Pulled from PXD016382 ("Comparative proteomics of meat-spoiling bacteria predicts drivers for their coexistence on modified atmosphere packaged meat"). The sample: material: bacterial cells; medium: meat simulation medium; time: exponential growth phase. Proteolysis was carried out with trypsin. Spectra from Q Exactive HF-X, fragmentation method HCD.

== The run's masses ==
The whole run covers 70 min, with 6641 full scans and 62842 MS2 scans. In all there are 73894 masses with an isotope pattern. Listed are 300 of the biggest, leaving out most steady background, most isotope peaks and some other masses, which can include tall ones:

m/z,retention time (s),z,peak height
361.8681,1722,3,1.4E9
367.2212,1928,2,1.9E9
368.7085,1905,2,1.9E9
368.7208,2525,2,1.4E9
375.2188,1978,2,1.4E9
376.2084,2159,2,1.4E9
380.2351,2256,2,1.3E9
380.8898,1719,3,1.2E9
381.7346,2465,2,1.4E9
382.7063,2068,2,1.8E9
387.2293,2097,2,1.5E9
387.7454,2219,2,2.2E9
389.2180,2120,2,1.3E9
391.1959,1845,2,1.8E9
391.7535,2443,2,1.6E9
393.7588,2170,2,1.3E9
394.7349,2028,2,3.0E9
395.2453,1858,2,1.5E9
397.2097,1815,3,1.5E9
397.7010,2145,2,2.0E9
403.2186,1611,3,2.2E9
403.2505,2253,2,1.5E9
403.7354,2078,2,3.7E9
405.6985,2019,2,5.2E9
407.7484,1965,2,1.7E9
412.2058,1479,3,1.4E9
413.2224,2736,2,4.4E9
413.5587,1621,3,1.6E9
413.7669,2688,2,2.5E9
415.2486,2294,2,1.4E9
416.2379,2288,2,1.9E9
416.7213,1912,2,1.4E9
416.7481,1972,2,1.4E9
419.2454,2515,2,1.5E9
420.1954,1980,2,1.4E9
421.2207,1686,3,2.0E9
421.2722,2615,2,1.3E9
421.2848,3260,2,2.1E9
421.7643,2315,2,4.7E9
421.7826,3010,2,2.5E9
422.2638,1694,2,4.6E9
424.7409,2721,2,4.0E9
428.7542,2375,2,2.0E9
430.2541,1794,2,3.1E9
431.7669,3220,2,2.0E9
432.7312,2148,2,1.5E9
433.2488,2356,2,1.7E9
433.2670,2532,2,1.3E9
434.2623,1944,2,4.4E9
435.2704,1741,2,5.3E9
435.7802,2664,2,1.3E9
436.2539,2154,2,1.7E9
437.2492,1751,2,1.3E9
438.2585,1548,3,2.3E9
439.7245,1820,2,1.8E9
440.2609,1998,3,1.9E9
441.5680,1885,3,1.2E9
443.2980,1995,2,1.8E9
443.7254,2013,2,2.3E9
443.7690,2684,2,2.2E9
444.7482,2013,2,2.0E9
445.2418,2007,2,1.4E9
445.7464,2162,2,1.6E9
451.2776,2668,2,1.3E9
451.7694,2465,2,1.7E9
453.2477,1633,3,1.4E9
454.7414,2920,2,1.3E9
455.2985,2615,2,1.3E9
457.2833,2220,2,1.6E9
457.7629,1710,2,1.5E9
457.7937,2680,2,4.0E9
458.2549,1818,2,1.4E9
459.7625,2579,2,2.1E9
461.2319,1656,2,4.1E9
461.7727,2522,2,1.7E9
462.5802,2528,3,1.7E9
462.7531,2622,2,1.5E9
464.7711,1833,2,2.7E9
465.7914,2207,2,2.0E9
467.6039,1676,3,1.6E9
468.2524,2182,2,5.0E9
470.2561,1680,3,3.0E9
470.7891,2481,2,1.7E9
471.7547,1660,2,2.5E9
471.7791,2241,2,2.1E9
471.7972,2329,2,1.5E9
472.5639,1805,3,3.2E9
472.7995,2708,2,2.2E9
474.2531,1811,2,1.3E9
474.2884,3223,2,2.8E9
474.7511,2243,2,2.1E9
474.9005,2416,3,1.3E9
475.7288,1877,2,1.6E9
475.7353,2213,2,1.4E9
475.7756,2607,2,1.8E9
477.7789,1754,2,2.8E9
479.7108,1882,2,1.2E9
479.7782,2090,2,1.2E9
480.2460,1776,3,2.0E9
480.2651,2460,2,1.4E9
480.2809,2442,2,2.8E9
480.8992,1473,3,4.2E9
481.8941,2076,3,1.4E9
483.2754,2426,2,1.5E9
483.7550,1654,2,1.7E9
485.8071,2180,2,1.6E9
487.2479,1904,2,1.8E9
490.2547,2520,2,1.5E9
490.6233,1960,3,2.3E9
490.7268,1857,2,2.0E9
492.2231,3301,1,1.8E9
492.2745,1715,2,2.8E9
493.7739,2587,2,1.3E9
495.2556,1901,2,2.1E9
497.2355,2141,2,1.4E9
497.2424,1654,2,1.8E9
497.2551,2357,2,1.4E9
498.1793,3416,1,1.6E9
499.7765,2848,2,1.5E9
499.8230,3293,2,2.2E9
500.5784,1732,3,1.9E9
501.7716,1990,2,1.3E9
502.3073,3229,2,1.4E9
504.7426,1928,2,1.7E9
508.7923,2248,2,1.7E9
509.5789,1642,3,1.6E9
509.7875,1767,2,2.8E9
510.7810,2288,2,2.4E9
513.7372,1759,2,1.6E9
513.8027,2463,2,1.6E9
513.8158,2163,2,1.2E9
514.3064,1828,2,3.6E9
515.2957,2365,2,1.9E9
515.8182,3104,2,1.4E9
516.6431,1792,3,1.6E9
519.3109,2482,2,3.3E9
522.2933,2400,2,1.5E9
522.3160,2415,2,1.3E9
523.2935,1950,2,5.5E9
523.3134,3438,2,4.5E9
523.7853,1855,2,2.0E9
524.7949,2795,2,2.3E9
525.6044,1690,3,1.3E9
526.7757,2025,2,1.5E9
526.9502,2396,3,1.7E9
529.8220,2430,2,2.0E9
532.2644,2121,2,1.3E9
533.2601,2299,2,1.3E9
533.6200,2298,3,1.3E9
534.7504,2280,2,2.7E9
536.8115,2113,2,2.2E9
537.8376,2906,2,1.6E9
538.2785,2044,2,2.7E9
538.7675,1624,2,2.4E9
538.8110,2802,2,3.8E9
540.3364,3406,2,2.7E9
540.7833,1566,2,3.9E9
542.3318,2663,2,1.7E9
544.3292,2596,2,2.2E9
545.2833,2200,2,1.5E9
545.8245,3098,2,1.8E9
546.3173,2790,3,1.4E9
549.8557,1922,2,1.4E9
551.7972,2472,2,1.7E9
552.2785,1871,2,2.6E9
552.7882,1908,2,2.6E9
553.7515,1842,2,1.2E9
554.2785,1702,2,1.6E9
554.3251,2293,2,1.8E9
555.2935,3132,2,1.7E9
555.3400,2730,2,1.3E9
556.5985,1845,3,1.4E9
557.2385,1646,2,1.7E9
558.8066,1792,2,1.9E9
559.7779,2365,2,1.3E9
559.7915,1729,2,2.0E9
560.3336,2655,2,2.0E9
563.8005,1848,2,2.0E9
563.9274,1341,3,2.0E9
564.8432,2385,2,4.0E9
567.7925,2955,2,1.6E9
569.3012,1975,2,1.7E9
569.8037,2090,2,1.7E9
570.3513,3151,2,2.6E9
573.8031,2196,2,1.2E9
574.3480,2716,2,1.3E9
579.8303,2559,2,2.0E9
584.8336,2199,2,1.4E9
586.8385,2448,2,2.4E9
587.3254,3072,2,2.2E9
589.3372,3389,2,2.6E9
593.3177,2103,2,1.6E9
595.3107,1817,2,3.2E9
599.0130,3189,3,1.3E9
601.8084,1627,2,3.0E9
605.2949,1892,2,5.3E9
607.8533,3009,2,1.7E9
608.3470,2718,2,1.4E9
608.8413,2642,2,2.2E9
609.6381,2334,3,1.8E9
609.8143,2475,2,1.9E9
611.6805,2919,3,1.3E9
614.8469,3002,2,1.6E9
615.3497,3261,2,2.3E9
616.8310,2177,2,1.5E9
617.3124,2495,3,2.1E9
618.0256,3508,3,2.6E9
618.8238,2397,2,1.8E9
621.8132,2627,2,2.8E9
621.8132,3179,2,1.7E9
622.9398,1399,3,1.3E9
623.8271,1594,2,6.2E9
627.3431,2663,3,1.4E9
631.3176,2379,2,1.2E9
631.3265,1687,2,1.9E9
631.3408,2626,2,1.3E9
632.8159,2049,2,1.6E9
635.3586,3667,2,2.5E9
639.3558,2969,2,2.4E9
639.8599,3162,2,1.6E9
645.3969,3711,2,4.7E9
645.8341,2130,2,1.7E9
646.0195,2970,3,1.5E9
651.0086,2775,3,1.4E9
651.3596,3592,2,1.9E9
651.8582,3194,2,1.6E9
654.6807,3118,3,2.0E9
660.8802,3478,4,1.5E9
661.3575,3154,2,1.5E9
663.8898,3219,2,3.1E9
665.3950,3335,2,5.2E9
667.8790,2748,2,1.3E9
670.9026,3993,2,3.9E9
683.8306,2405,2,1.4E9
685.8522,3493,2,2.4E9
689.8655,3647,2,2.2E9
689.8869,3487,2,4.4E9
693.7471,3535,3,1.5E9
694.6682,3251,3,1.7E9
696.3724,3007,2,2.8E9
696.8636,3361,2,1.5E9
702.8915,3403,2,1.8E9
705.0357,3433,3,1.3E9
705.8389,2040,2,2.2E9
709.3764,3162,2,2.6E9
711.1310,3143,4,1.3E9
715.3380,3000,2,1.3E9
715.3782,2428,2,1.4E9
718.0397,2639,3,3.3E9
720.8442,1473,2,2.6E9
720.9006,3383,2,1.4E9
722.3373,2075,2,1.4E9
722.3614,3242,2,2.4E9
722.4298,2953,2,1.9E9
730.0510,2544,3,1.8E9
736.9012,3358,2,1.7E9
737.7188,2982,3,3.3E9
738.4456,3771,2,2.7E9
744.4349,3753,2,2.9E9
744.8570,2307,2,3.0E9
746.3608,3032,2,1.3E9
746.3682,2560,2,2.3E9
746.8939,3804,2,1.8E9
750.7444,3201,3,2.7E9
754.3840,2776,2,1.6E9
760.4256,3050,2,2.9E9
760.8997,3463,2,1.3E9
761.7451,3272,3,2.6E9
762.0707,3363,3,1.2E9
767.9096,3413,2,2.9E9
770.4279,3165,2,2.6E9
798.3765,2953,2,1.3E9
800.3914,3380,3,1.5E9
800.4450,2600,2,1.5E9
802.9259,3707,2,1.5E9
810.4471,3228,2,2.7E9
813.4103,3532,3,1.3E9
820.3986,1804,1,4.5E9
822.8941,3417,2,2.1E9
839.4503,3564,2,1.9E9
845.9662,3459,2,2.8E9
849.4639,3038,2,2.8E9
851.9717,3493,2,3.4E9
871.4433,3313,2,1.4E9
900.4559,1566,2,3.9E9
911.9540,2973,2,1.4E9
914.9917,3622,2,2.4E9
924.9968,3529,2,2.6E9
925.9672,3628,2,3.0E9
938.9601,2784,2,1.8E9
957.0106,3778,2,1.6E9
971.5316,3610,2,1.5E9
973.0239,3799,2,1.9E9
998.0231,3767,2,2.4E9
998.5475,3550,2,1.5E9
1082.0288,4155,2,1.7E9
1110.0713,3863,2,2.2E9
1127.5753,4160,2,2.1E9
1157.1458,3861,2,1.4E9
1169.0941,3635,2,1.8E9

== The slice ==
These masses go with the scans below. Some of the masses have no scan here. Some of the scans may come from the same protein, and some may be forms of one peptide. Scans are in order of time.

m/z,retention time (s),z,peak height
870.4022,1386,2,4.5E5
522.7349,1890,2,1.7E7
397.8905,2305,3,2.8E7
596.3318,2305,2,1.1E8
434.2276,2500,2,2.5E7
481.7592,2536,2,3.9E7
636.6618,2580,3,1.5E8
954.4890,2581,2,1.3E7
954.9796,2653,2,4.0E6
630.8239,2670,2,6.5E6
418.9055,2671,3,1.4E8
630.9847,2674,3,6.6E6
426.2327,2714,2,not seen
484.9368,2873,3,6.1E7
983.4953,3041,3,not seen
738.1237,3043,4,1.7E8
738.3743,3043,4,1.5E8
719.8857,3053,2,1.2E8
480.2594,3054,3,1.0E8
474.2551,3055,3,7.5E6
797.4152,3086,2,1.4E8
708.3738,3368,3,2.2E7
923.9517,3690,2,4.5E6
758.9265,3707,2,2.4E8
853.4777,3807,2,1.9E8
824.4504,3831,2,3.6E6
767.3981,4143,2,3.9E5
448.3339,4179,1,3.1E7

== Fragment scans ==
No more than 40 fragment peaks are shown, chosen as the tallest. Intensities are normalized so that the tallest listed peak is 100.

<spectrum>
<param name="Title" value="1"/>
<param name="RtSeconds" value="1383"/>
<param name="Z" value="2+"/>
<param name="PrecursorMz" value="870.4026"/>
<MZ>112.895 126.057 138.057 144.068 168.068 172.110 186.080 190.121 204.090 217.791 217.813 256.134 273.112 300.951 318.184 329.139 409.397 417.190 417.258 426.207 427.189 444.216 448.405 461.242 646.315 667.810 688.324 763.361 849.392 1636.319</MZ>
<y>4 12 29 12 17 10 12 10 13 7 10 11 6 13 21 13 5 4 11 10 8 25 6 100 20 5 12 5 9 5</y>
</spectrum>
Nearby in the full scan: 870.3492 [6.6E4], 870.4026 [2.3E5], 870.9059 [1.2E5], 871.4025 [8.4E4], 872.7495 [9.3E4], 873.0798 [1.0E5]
Match: unknown

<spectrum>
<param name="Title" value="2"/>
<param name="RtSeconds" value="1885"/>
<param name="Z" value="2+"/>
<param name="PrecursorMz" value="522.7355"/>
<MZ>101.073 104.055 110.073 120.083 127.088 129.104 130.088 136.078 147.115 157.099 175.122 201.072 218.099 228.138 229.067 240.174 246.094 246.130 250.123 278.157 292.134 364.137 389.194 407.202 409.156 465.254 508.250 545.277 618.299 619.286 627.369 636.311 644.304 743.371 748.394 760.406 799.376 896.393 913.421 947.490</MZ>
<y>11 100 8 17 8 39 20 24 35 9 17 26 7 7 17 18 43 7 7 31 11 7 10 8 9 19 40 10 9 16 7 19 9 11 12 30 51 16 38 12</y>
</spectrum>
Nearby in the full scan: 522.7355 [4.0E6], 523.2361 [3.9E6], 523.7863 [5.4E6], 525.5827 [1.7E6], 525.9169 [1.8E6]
Match: MNYQTEMK, probability 99%
Protein: Rhomboid family intramembrane serine protease (RAK27_06265, A0AAW9JXM3)
Peak identities: 147.115 [y1], 278.157 [y2], 407.202 [y3], 508.250 [y4], 636.311 [y5], 799.376 [y6], 913.421 [y7], 246.094 [b2], 409.156 [b3], 129.104 [y1-H2O], 130.088 [y1-NH3], 389.194 [y3-H2O], 618.299 [y5-H2O], 619.286 [y5-NH3], 896.393 [y7-NH3], 229.067 [b2-NH3], 218.099 [a2], 292.134 [internal YQ], 101.073 [imm Q], 104.055 [imm M], 136.078 [imm Y]

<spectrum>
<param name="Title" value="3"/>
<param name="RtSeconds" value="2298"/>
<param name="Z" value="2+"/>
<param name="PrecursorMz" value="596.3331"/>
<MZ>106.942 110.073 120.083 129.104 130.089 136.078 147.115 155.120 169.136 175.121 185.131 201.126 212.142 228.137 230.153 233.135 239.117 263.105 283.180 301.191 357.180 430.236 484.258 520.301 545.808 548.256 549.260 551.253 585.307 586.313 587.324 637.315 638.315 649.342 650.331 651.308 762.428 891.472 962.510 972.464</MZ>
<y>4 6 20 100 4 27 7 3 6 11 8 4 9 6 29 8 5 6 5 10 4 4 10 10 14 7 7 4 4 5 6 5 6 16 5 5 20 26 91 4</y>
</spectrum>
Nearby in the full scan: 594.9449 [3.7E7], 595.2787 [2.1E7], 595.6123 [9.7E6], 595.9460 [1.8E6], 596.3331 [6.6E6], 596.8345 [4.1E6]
Match: TKAELETMIR, probability 99%
Protein: Mannose-6-phosphate isomerase (manA, A0AAW9JL77)
Peak identities: 175.121 [y1], 520.301 [y4], 649.342 [y5], 762.428 [y6], 891.472 [y7], 962.510 [y8], 545.808 [y9 2+], 230.153 [b2], 301.191 [b3], 430.236 [b4], 212.142 [b2-H2O], 283.180 [b3-H2O], 587.324 [precursor-H2O 2+]

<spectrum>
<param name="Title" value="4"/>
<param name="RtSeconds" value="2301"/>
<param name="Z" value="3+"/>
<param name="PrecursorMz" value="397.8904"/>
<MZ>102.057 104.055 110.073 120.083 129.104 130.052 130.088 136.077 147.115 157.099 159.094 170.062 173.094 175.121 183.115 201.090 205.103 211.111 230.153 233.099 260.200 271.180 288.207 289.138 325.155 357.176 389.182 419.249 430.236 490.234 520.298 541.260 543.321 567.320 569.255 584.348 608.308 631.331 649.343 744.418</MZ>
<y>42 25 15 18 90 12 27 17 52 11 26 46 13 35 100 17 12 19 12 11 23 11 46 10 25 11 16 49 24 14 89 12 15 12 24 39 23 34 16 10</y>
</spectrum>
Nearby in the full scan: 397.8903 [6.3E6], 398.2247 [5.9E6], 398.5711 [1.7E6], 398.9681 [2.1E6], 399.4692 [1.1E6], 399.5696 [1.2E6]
The same neutral mass as scan 3, at another charge and at about the same time. The peaks in common include that scan's b2, b4, y1, y4 and y5.
Match: TKAELETMIR, probability 99%
Protein: Mannose-6-phosphate isomerase (manA, A0AAW9JL77)
Peak identities: 175.121 [y1], 288.207 [y2], 419.249 [y3], 520.298 [y4], 649.343 [y5], 230.153 [b2], 430.236 [b4], 543.321 [b5], 271.180 [y2-NH3], 631.331 [y5-H2O], 744.418 [y6-H2O], 102.057 [imm E], 104.055 [imm M]

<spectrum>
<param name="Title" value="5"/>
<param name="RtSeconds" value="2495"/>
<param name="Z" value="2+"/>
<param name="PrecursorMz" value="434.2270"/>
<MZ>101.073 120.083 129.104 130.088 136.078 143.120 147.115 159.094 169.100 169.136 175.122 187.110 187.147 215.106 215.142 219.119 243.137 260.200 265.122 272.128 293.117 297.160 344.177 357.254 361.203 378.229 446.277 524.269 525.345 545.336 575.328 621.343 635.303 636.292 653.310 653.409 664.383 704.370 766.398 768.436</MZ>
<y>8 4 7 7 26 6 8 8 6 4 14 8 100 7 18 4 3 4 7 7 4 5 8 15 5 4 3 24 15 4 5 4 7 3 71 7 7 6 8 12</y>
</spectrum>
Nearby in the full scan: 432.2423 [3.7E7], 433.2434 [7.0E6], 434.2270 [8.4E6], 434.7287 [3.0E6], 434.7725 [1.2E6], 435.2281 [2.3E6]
Match: M(ox)VEIGFR, probability 50% or none of these, probability 50%
Protein: Methionine ABC transporter permease (RAK27_00450, A0AAW9JUG2), if the peptide is right
Peak identities: 175.122 [y1], 621.343 [y5], 219.119 [a2], 120.083 [imm F]

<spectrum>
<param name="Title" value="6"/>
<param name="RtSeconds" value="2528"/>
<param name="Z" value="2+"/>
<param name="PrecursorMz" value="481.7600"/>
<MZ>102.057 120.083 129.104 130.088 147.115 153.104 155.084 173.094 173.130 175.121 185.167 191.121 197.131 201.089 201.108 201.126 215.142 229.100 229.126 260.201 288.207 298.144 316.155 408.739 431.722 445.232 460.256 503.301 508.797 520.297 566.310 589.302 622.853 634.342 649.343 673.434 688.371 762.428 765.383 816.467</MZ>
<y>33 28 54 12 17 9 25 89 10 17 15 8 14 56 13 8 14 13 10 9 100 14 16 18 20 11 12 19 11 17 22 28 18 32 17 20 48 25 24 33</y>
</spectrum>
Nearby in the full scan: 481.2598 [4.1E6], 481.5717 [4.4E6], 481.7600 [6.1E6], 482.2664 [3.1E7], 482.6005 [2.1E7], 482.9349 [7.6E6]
Against scan 4, the neutral mass is about 229.14 Da lighter. Shared peaks include scan 4's y1, y2, y4 and y5. Moved by the same mass: scan 4's b4 to 201.089 (b2 here).
Match: AELETMIR, probability 99%
Protein: Mannose-6-phosphate isomerase (manA, A0AAW9JL77)
Peak identities: 175.121 [y1], 288.207 [y2], 520.297 [y4], 649.343 [y5], 762.428 [y6], 201.089 [b2], 173.094 [a2], 102.057 [imm E]
Probably co-isolated: AEIDSLKVEGDLR/3 at m/z 482.27, with 460.256 [y4], 589.302 [y5], 688.371 [y6], 816.467 [y7]

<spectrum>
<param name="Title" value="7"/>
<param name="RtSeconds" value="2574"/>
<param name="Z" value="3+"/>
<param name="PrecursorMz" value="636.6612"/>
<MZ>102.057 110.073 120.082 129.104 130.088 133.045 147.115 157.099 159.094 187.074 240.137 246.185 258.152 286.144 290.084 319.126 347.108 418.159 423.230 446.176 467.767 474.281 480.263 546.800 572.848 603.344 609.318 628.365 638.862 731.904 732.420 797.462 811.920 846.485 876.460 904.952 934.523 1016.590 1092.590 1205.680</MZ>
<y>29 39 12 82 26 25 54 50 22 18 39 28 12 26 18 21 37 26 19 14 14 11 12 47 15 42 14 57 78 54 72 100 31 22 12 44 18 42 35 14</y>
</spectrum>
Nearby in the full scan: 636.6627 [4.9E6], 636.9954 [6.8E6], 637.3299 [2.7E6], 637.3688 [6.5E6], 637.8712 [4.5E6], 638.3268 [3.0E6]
Match: VGEC(cam)WAISAHPNGPSVVK, probability 99%
Protein: Mannose-6-phosphate isomerase (manA, A0AAW9JL77)
Peak identities: 147.115 [y1], 246.185 [y2], 797.462 [y8], 934.523 [y9], 467.767 [y9 2+], 1092.590 [y11], 546.800 [y11 2+], 1205.680 [y12], 603.344 [y12 2+], 638.862 [y13 2+], 731.904 [y14 2+], 811.920 [y15 2+], 904.952 [y17 2+], 157.099 [b2], 286.144 [b3], 446.176 [b4], 130.088 [y1-NH3], 129.104 [a2], 187.074 [internal GE], 290.084 [internal EC(cam)], 347.108 [internal GEC(cam)], 418.159 [internal C(cam)WA], 102.057 [imm E], 110.073 [imm H], 133.045 [imm C(cam)], 159.094 [imm W]

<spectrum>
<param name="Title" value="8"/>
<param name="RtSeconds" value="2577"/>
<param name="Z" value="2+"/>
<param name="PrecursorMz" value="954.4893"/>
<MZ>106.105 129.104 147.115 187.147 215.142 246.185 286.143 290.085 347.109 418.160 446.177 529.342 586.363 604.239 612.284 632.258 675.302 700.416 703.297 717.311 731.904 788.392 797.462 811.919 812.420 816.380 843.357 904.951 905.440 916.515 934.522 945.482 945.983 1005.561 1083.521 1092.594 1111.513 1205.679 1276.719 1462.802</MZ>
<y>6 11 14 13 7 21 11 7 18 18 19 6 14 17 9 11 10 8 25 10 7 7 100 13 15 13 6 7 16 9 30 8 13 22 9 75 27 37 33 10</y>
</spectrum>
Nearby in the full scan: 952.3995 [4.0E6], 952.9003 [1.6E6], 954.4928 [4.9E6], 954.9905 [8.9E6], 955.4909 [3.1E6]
Same neutral mass as scan 7, in a different charge state and at about the same time. Recurring here: that scan's y2, y8, y9, y11, y12, y14 2+, y15 2+ and y17 2+.
Match: VGEC(cam)WAISAHPNGPSVVK, probability 99%
Protein: Mannose-6-phosphate isomerase (manA, A0AAW9JL77)
Peak identities: 147.115 [y1], 246.185 [y2], 529.342 [y5], 586.363 [y6], 797.462 [y8], 934.522 [y9], 1005.561 [y10], 1092.594 [y11], 1205.679 [y12], 1276.719 [y13], 1462.802 [y14], 731.904 [y14 2+], 811.919 [y15 2+], 904.951 [y17 2+], 286.143 [b3], 446.177 [b4], 632.258 [b5], 703.297 [b6], 816.380 [b7], 1111.513 [b10], 916.515 [y9-H2O], 129.104 [a2], 675.302 [a6], 788.392 [a7], 1083.521 [a10], 945.482 [precursor-H2O 2+], 945.983 [precursor-NH3 2+], 290.085 [internal EC(cam)], 347.109 [internal GEC(cam)], 418.160 [internal C(cam)WA], 812.420 [y15 2+ isotope]

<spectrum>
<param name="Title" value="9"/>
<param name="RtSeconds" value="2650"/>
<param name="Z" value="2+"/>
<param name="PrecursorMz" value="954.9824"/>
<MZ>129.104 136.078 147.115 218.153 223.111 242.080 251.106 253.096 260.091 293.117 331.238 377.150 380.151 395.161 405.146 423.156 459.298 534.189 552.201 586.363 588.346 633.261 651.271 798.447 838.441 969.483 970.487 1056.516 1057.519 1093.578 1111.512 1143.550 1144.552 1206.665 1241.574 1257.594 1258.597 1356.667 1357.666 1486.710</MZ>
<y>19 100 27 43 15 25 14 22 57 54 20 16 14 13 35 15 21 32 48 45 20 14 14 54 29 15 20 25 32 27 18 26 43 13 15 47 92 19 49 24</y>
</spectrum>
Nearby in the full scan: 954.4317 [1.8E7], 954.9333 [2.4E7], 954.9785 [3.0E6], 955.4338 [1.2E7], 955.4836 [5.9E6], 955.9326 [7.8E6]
Relative to scan 8, this peptide measures about 0.99 Da heavier. The peaks in common include that scan's b10, y1 and y6. Moved by the same mass: scan 8's y8 to 798.447, y11 to 1093.578, y12 to 1206.665.
Match: VGEC(cam)WAISAHPN(deam)GPSVVK, probability 80% or none of these, probability 20%
Protein: Mannose-6-phosphate isomerase (manA, A0AAW9JL77), if the peptide is right
Peak identities: 147.115 [y1], 586.363 [y6], 798.447 [y8], 1093.578 [y11], 1206.665 [y12], 1111.512 [b10], 129.104 [a2]

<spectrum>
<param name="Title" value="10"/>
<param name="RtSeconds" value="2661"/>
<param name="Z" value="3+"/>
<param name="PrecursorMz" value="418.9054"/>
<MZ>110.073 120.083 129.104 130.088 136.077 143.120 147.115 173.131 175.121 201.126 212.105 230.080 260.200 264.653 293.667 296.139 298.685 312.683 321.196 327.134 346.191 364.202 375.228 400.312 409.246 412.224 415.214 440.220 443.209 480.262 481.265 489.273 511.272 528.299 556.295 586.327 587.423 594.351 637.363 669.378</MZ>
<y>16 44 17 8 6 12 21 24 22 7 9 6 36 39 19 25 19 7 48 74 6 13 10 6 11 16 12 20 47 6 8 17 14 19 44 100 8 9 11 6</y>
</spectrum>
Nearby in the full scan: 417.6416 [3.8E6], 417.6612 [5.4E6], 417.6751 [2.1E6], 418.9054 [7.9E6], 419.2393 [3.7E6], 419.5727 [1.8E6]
Match: GTHFILPNDIK, probability 99%
Protein: Mannose-6-phosphate isomerase (manA, A0AAW9JL77)
Peak identities: 147.115 [y1], 260.200 [y2], 375.228 [y3], 489.273 [y4], 586.327 [y5], 293.667 [y5 2+], 296.139 [b3], 443.209 [b4], 556.295 [b5], 669.378 [b6], 129.104 [y1-H2O], 130.088 [y1-NH3], 415.214 [a4], 528.299 [a5], 212.105 [internal PN], 230.080 [internal ND], 327.134 [internal PND], 440.220 [internal LPND], 110.073 [imm H], 120.083 [imm F]

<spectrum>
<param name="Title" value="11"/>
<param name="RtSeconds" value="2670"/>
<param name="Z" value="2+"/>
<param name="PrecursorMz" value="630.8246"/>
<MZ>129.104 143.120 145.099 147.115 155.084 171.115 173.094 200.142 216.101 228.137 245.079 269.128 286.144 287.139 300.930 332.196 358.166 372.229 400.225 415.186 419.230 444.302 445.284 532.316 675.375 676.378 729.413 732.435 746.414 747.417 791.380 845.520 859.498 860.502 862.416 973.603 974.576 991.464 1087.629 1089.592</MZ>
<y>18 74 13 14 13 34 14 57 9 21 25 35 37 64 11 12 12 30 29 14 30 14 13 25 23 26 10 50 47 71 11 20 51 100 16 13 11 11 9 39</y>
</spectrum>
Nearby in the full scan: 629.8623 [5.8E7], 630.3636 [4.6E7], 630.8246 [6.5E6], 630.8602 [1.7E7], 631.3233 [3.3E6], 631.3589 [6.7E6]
Match: GVIEAAEAMGANK, probability 90%
Protein: Methionine ABC transporter permease (RAK27_00450, A0AAW9JUG2)
Peak identities: 147.115 [y1], 332.196 [y3], 791.380 [y8], 862.416 [y9], 991.464 [y10], 129.104 [a2]
Probably co-isolated: ATNILATENALK/2 at m/z 629.86, with 173.094 [b2], 287.139 [b3], 400.225 [b4], 445.284 [y4], 675.375 [y6], 746.414 [y7], 859.498 [y8]

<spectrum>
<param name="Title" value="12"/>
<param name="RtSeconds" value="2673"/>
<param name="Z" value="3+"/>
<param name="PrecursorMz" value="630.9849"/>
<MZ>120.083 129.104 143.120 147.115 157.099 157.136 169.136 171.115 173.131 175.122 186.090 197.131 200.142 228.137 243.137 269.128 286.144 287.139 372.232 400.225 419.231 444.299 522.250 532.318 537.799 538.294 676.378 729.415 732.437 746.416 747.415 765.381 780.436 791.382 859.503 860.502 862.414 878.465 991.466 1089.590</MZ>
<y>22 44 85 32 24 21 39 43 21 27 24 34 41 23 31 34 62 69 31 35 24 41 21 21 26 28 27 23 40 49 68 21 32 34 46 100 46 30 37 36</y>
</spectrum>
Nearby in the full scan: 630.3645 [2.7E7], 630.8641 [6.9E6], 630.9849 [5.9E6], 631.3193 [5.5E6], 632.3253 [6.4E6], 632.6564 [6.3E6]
Match: VGEC(cam)WAISAHPN(-nh3)GPSVVK, probability 35% or none of these, probability 65%
Protein: Mannose-6-phosphate isomerase (manA, A0AAW9JL77), if the peptide is right
Peak identities: 147.115 [y1], 173.131 [y3 2+], 780.436 [y8], 157.099 [b2], 286.144 [b3], 129.104 [a2]

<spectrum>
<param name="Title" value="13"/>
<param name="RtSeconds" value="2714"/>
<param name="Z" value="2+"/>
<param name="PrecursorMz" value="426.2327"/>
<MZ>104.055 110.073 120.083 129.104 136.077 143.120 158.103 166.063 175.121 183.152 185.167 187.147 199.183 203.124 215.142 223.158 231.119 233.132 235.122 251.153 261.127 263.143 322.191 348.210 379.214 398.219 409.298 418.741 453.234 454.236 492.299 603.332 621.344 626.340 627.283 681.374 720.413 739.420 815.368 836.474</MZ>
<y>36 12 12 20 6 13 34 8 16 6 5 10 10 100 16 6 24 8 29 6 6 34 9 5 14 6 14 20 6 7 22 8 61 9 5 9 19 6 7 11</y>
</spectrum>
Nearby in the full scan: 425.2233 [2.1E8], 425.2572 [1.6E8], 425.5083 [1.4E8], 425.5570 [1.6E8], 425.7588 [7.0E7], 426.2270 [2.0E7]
Match: MVEIGFR, probability 99%
Protein: Methionine ABC transporter permease (RAK27_00450, A0AAW9JUG2)
Peak identities: 175.121 [y1], 322.191 [y2], 379.214 [y3], 492.299 [y4], 621.344 [y5], 720.413 [y6], 231.119 [b2], 603.332 [y5-H2O], 203.124 [a2], 104.055 [imm M], 120.083 [imm F]

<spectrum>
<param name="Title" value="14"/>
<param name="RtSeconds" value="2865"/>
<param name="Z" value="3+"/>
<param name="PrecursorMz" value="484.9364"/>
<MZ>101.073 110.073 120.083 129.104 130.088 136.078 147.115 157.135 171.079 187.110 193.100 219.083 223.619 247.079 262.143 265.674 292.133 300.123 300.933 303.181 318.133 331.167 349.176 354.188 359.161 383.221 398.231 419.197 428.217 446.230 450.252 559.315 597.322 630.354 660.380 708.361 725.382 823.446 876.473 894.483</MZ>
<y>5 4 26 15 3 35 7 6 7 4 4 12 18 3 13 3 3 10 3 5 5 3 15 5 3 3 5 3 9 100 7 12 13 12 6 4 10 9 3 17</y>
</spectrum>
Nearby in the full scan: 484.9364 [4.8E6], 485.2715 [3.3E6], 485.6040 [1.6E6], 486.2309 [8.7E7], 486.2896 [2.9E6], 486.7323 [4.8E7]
Match: LKDVFGYAIPSDK, probability 99%
Protein: Mannose-6-phosphate isomerase (manA, A0AAW9JL77)
Peak identities: 147.115 [y1], 262.143 [y2], 349.176 [y3], 446.230 [y4], 223.619 [y4 2+], 559.315 [y5], 630.354 [y6], 660.380 [b6], 823.446 [b7], 894.483 [b8], 129.104 [y1-H2O], 130.088 [y1-NH3], 331.167 [y3-H2O], 428.217 [y4-H2O], 876.473 [b8-H2O], 292.133 [internal GYA], 300.123 [internal PSD], 419.197 [internal DVFG], 120.083 [imm F], 136.078 [imm Y]

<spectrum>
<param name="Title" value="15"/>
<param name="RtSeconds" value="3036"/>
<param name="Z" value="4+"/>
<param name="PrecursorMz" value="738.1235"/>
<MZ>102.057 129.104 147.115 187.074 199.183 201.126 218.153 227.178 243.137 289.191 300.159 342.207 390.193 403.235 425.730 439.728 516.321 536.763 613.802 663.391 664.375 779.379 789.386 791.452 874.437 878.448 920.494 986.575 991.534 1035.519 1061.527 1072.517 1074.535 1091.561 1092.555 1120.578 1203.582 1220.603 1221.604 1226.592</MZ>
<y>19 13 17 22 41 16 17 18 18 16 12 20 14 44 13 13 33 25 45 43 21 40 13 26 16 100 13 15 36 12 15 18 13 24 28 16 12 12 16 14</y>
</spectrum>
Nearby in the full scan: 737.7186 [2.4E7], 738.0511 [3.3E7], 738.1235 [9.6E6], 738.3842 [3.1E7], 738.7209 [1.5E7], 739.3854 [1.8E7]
Match: no peptide assigned

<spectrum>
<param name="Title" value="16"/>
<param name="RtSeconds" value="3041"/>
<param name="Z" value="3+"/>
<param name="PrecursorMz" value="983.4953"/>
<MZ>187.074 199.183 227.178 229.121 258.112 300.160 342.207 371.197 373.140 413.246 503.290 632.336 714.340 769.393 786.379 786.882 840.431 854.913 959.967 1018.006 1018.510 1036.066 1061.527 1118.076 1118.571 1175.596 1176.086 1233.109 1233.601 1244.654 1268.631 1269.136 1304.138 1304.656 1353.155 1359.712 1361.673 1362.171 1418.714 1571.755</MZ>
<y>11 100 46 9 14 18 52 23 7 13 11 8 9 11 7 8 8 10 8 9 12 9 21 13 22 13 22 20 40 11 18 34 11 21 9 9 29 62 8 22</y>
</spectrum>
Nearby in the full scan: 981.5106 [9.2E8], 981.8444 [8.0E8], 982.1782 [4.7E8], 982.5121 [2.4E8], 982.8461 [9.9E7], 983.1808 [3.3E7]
Match: ILDAADDLSVQVHPDDAYGLAHEGELGK, probability 90%
Protein: Mannose-6-phosphate isomerase (manA, A0AAW9JL77)
Peak identities: 503.290 [y5], 632.336 [y6], 769.393 [y7], 840.431 [y8], 1244.654 [y12], 1571.755 [y15], 786.379 [y15 2+], 854.913 [y16 2+], 1018.006 [y19 2+], 1061.527 [y20 2+], 1118.076 [y21 2+], 1175.596 [y22 2+], 1233.109 [y23 2+], 1268.631 [y24 2+], 1304.138 [y25 2+], 227.178 [b2], 342.207 [b3], 413.246 [b4], 714.340 [b7], 959.967 [y18-NH3 2+], 1353.155 [y26-NH3 2+], 1359.712 [b13-H2O], 786.882 [b15-NH3 2+], 199.183 [a2], 187.074 [internal DA], 229.121 [internal LD], 258.112 [internal DAA], 300.160 [internal LDA], 371.197 [internal LDAA], 373.140 [internal DAAD], 1018.510 [y19 2+ isotope], 1118.571 [y21 2+ isotope], 1233.601 [y23 2+ isotope], 1269.136 [y24 2+ isotope]

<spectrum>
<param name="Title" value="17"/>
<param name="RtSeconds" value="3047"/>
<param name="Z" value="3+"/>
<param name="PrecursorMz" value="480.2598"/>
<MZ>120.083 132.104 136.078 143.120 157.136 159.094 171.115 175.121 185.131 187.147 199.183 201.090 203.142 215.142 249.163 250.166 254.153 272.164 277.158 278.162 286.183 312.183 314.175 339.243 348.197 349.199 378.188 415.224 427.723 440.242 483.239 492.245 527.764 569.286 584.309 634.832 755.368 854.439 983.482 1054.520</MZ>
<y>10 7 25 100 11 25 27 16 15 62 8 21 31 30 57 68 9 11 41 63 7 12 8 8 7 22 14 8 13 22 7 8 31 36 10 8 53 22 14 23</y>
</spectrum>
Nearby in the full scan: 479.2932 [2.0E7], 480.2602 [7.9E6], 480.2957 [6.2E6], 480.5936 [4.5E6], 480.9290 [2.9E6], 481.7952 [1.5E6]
Match: GLTLAEVWEQHR, probability 99%
Protein: Mannose-6-phosphate isomerase (manA, A0AAW9JL77)
Peak identities: 175.121 [y1], 312.183 [y2], 440.242 [y3], 569.286 [y4], 755.368 [y5], 378.188 [y5 2+], 854.439 [y6], 427.723 [y6 2+], 983.482 [y7], 492.245 [y7 2+], 1054.520 [y8], 527.764 [y8 2+], 584.309 [y9 2+], 634.832 [y10 2+], 171.115 [b2], 272.164 [b3], 483.239 [y7-H2O 2+], 254.153 [b3-H2O], 143.120 [a2], 157.136 [internal LA-CO], 185.131 [internal LA], 187.147 [internal LT-CO], 201.090 [internal AE], 215.142 [internal LT], 314.175 [internal LAE], 415.224 [internal TLAE], 159.094 [imm W]

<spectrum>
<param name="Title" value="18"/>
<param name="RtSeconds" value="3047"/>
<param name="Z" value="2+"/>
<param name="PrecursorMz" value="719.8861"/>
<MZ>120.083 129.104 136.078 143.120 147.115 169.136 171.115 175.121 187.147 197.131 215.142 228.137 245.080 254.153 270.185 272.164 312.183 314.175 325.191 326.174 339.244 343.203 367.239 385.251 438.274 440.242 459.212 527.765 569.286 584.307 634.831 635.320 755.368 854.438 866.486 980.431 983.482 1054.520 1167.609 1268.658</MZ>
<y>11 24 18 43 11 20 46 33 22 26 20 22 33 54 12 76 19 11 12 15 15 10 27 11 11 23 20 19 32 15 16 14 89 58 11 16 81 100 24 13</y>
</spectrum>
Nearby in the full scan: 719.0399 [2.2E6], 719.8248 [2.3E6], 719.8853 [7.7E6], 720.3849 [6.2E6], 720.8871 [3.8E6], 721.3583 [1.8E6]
The same neutral mass as scan 17, at another charge and at about the same time. Recurring here: that scan's y4, y5, y6, y7, y8, y8 2+, y9 2+ and y10 2+.
Match: GLTLAEVWEQHR, probability 99%
Protein: Mannose-6-phosphate isomerase (manA, A0AAW9JL77)
Peak identities: 175.121 [y1], 312.183 [y2], 440.242 [y3], 569.286 [y4], 755.368 [y5], 854.438 [y6], 983.482 [y7], 1054.520 [y8], 527.765 [y8 2+], 1167.609 [y9], 584.307 [y9 2+], 1268.658 [y10], 634.831 [y10 2+], 171.115 [b2], 272.164 [b3], 385.251 [b4], 254.153 [b3-H2O], 367.239 [b4-H2O], 438.274 [b5-H2O], 143.120 [a2], 187.147 [internal LT-CO], 197.131 [internal LT-H2O], 215.142 [internal LT], 314.175 [internal LAE]

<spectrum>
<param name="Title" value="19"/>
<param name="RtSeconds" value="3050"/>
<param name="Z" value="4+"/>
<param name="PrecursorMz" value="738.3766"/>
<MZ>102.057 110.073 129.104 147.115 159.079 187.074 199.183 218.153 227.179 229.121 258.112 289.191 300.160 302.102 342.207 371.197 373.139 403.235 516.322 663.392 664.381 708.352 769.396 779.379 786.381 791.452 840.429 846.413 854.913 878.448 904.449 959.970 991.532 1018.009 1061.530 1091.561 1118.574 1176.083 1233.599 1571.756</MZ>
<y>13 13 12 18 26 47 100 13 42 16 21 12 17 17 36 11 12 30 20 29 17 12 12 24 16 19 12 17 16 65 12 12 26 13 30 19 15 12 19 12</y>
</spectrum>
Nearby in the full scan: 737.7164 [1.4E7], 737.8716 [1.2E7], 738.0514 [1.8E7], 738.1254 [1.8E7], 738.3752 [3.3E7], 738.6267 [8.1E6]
Match: ILDAADDLSVQVHPDDAYGLAHEGELGK with an M+2 precursor, probability 90%
Protein: Mannose-6-phosphate isomerase (manA, A0AAW9JL77)
Peak identities: 147.115 [y1], 769.396 [y7], 840.429 [y8], 1571.756 [y15], 786.381 [y15 2+], 854.913 [y16 2+], 904.449 [y17 2+], 1018.009 [y19 2+], 1061.530 [y20 2+], 227.179 [b2], 342.207 [b3], 129.104 [y1-H2O], 959.970 [y18-NH3 2+], 199.183 [a2], 258.112 [internal DAA], 300.160 [internal LDA], 302.102 [internal ADD], 371.197 [internal LDAA], 373.139 [internal DAAD], 102.057 [imm E], 110.073 [imm H]

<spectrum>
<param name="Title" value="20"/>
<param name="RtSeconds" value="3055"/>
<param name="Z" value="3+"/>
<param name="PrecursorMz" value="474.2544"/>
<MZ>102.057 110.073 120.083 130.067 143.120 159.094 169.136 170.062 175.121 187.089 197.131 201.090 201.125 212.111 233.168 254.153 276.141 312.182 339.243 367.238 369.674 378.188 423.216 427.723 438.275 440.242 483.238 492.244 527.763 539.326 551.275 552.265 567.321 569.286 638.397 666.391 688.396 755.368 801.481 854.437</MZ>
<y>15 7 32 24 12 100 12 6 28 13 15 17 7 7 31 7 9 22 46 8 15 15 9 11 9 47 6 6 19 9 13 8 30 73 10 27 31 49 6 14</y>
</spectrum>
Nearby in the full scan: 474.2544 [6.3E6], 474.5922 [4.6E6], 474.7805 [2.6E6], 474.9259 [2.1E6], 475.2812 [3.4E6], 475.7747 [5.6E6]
Relative to scan 17, the neutral mass is about 18.02 Da lighter. The peaks in common include scan 17's y3, y4, y5, y5 2+, y6, y6 2+, y7 2+ and y8 2+. Shifted by that mass: that scan's b3 to 254.153.
Match: GLT(-h2o)LAEVWEQHR, probability 80% or none of these, probability 20%
Protein: Mannose-6-phosphate isomerase (manA, A0AAW9JL77), if the peptide is right
Peak identities: 175.121 [y1], 312.182 [y2], 440.242 [y3], 569.286 [y4], 755.368 [y5], 378.188 [y5 2+], 854.437 [y6], 427.723 [y6 2+], 492.244 [y7 2+], 527.763 [y8 2+], 254.153 [b3], 367.238 [b4], 438.275 [b5], 567.321 [b6], 666.391 [b7], 423.216 [y3-NH3], 212.111 [y3-NH3 2+], 551.275 [y4-H2O], 552.265 [y4-NH3], 276.141 [y4-H2O 2+], 369.674 [y5-NH3 2+], 483.238 [y7-H2O 2+], 143.120 [a2], 339.243 [a4], 539.326 [a6], 638.397 [a7], 169.136 [internal LT(-h2o)-CO], 197.131 [internal LT(-h2o)], 201.090 [internal AE], 102.057 [imm E], 110.073 [imm H], 159.094 [imm W]

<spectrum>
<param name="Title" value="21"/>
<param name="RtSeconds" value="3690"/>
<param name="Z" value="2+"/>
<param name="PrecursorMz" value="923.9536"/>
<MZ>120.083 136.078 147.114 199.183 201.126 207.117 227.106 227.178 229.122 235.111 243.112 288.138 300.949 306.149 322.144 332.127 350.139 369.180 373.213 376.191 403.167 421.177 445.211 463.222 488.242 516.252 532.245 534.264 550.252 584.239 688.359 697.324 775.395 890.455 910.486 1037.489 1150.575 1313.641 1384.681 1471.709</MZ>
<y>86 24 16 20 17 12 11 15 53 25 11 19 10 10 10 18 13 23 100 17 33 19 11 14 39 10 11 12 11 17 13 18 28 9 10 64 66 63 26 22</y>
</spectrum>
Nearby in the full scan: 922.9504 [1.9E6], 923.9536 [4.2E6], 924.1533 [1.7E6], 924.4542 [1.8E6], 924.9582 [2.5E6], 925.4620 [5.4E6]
Match: IDFSAYLDFSTVDPEK, probability 99%
Protein: Methionine ABC transporter permease (RAK27_00450, A0AAW9JUG2)
Peak identities: 147.114 [y1], 373.213 [y3], 488.242 [y4], 688.359 [y6], 775.395 [y7], 1037.489 [y9], 1150.575 [y10], 1313.641 [y11], 1384.681 [y12], 1471.709 [y13], 229.122 [b2], 376.191 [b3], 463.222 [b4], 534.264 [b5], 697.324 [b6], 445.211 [b4-H2O], 516.252 [b5-H2O], 201.126 [a2], 207.117 [internal FS-CO], 227.106 [internal PE], 235.111 [internal FS], 288.138 [internal FSA-H2O], 306.149 [internal FSA], 322.144 [internal SAY], 332.127 [internal DFS-H2O], 350.139 [internal DFS], 421.177 [internal DFSA], 120.083 [imm F], 136.078 [imm Y]

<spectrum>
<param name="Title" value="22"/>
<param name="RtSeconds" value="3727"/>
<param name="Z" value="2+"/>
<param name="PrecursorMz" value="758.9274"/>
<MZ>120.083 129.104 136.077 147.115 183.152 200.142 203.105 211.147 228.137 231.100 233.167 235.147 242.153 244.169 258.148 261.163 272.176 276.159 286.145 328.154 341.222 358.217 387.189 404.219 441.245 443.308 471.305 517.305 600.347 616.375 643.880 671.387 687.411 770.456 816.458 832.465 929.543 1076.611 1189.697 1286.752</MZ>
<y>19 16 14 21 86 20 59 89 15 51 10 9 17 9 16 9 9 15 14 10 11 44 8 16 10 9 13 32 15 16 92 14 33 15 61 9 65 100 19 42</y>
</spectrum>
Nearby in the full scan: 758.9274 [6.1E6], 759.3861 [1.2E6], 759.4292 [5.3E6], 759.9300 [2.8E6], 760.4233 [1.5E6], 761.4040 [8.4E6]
Match: TEPLFLEAVLQEK, probability 99%
Protein: Mannose-6-phosphate isomerase (manA, A0AAW9JL77)
Peak identities: 147.115 [y1], 276.159 [y2], 404.219 [y3], 517.305 [y4], 616.375 [y5], 687.411 [y6], 816.458 [y7], 929.543 [y8], 1076.611 [y9], 1189.697 [y10], 1286.752 [y11], 643.880 [y11 2+], 231.100 [b2], 328.154 [b3], 441.245 [b4], 129.104 [y1-H2O], 258.148 [y2-H2O], 387.189 [y3-NH3], 203.105 [a2], 183.152 [internal PL-CO], 211.147 [internal PL], 233.167 [internal LF-CO], 242.153 [internal LQ], 261.163 [internal LF], 341.222 [internal VLQ], 358.217 [internal PLF], 471.305 [internal PLFL], 600.347 [internal PLFLE], 671.387 [internal PLFLEA], 120.083 [imm F]

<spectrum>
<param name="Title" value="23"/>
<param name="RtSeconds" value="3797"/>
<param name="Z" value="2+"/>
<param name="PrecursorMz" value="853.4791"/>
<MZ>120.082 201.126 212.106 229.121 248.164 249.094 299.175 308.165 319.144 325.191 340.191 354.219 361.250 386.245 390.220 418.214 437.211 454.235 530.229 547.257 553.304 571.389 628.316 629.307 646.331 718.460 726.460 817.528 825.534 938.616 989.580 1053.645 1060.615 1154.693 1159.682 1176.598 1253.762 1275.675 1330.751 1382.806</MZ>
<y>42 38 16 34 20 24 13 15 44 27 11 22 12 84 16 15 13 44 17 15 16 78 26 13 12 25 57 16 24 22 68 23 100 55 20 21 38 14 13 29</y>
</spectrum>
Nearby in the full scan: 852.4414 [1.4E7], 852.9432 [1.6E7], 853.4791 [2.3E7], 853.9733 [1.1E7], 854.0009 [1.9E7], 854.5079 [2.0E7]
Match: EVFGNVAGDVFPLLTK, probability 90%
Protein: Mannose-6-phosphate isomerase (manA, A0AAW9JL77)
Peak identities: 248.164 [y2], 361.250 [y3], 571.389 [y5], 718.460 [y6], 817.528 [y7], 989.580 [y9], 1060.615 [y10], 1159.682 [y11], 1330.751 [y13], 229.121 [b2], 547.257 [b5], 646.331 [b6], 530.229 [b5-NH3], 628.316 [b6-H2O], 629.307 [b6-NH3], 201.126 [a2], 319.144 [internal FGN], 418.214 [internal VFGN], 120.082 [imm F]
Probably co-isolated: NPLEVTDLVPEVIIR/2 at m/z 854.00, with 212.106 [b2], 325.191 [b3], 454.235 [b4], 553.304 [b5], 726.460 [y6], 825.534 [y7], 938.616 [y8], 1053.645 [y9], 1154.693 [y10], 1253.762 [y11], 1382.806 [y12]

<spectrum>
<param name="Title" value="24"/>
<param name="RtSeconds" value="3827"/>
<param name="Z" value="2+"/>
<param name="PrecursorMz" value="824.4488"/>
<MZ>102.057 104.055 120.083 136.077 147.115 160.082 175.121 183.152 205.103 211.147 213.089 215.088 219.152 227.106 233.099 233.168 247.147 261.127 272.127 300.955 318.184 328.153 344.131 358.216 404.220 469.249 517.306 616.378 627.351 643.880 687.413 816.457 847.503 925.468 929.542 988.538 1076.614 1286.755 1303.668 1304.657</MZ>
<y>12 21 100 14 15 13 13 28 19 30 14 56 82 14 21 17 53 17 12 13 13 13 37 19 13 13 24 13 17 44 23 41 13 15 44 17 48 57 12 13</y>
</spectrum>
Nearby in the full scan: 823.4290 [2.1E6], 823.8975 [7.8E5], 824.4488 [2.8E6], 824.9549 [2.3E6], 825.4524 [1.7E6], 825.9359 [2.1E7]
Compared with scan 22, the neutral mass is about 131.04 Da heavier. The peaks in common include that scan's y4, y5, y6, y7, y8, y9, y11 and y11 2+.
Match: MTEPLFLEAVLQEK, probability 99%
Protein: Mannose-6-phosphate isomerase (manA, A0AAW9JL77)
Peak identities: 147.115 [y1], 404.220 [y3], 517.306 [y4], 616.378 [y5], 687.413 [y6], 816.457 [y7], 929.542 [y8], 1076.614 [y9], 1286.755 [y11], 643.880 [y11 2+], 233.099 [b2], 215.088 [b2-H2O], 344.131 [b3-H2O], 205.103 [a2], 183.152 [internal PL-CO], 211.147 [internal PL], 227.106 [internal EP], 328.153 [internal TEP], 358.216 [internal PLF], 102.057 [imm E], 104.055 [imm M], 120.083 [imm F]

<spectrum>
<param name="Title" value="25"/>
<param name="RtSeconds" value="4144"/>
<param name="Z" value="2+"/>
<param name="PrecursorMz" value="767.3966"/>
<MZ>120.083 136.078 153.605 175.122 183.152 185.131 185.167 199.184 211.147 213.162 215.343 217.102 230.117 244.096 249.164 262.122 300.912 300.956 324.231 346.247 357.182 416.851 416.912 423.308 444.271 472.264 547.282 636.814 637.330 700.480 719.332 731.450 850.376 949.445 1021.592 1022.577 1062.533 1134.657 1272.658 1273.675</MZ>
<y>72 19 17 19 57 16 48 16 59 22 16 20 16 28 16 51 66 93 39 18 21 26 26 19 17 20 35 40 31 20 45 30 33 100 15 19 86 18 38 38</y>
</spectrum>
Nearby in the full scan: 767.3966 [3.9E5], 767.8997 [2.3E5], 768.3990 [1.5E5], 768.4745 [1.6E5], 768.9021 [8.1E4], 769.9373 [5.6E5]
Match: FNPLIVMGDWWR, probability 99%
Protein: Rhomboid family intramembrane serine protease (RAK27_06265, A0AAW9JXM3)
Peak identities: 175.122 [y1], 547.282 [y3], 719.332 [y5], 850.376 [y6], 949.445 [y7], 1062.533 [y8], 1272.658 [y10], 262.122 [b2], 472.264 [b4], 324.231 [internal PLI], 120.083 [imm F]

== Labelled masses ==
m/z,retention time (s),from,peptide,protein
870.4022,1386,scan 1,not assigned,-
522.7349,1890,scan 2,MNYQTEMK,Rhomboid family intramembrane serine protease (A0AAW9JXM3)
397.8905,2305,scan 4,TKAELETMIR,manA
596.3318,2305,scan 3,TKAELETMIR,manA
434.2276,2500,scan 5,M(ox)VEIGFR (uncertain),"Methionine ABC transporter permease (A0AAW9JUG2), if the peptide is right"
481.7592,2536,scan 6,AELETMIR,manA
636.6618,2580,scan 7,VGEC(cam)WAISAHPNGPSVVK,manA
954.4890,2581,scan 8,VGEC(cam)WAISAHPNGPSVVK,manA
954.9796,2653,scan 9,VGEC(cam)WAISAHPN(deam)GPSVVK (uncertain),"manA, if the peptide is right"
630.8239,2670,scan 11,GVIEAAEAMGANK,Methionine ABC transporter permease (A0AAW9JUG2)
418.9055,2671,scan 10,GTHFILPNDIK,manA
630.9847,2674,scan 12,VGEC(cam)WAISAHPN(-nh3)GPSVVK (only a guess),"manA, if the peptide is right"
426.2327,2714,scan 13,MVEIGFR,Methionine ABC transporter permease (A0AAW9JUG2)
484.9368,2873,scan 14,LKDVFGYAIPSDK,manA
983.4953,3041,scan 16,ILDAADDLSVQVHPDDAYGLAHEGELGK,manA
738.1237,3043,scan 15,not assigned,-
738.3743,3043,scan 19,ILDAADDLSVQVHPDDAYGLAHEGELGK with an M+2 precursor,manA
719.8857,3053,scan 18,GLTLAEVWEQHR,manA
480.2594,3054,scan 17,GLTLAEVWEQHR,manA
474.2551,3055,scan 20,GLT(-h2o)LAEVWEQHR (uncertain),"manA, if the peptide is right"
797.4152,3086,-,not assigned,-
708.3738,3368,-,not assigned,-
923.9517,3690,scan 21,IDFSAYLDFSTVDPEK,Methionine ABC transporter permease (A0AAW9JUG2)
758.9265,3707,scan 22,TEPLFLEAVLQEK,manA
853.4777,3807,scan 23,EVFGNVAGDVFPLLTK,manA
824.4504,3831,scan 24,MTEPLFLEAVLQEK,manA
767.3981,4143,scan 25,FNPLIVMGDWWR,Rhomboid family intramembrane serine protease (A0AAW9JXM3)
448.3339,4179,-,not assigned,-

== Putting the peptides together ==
- Scans 2 and 25: 2 peptides of Rhomboid family intramembrane serine protease (RAK27_06265, A0AAW9JXM3). These scans cover residues 1-8 and 53-64 of its 236 residues.
- Scans 3, 4, 6, 7, 8, 10, 14, 16, 17, 18, 19, 22, 23 and 24: 10 peptides of Mannose-6-phosphate isomerase (manA, A0AAW9JL77). These scans cover residues 1-14, 21-51, 57-112, 135-144 and 290-300 of its 320 residues. Scans 9, 12 and 20 may belong here too.
- Scans 11, 13 and 21: 3 peptides of Methionine ABC transporter permease (RAK27_00450, A0AAW9JUG2). These scans cover residues 5-20, 119-125 and 130-142 of its 229 residues. Scan 5 may belong here too.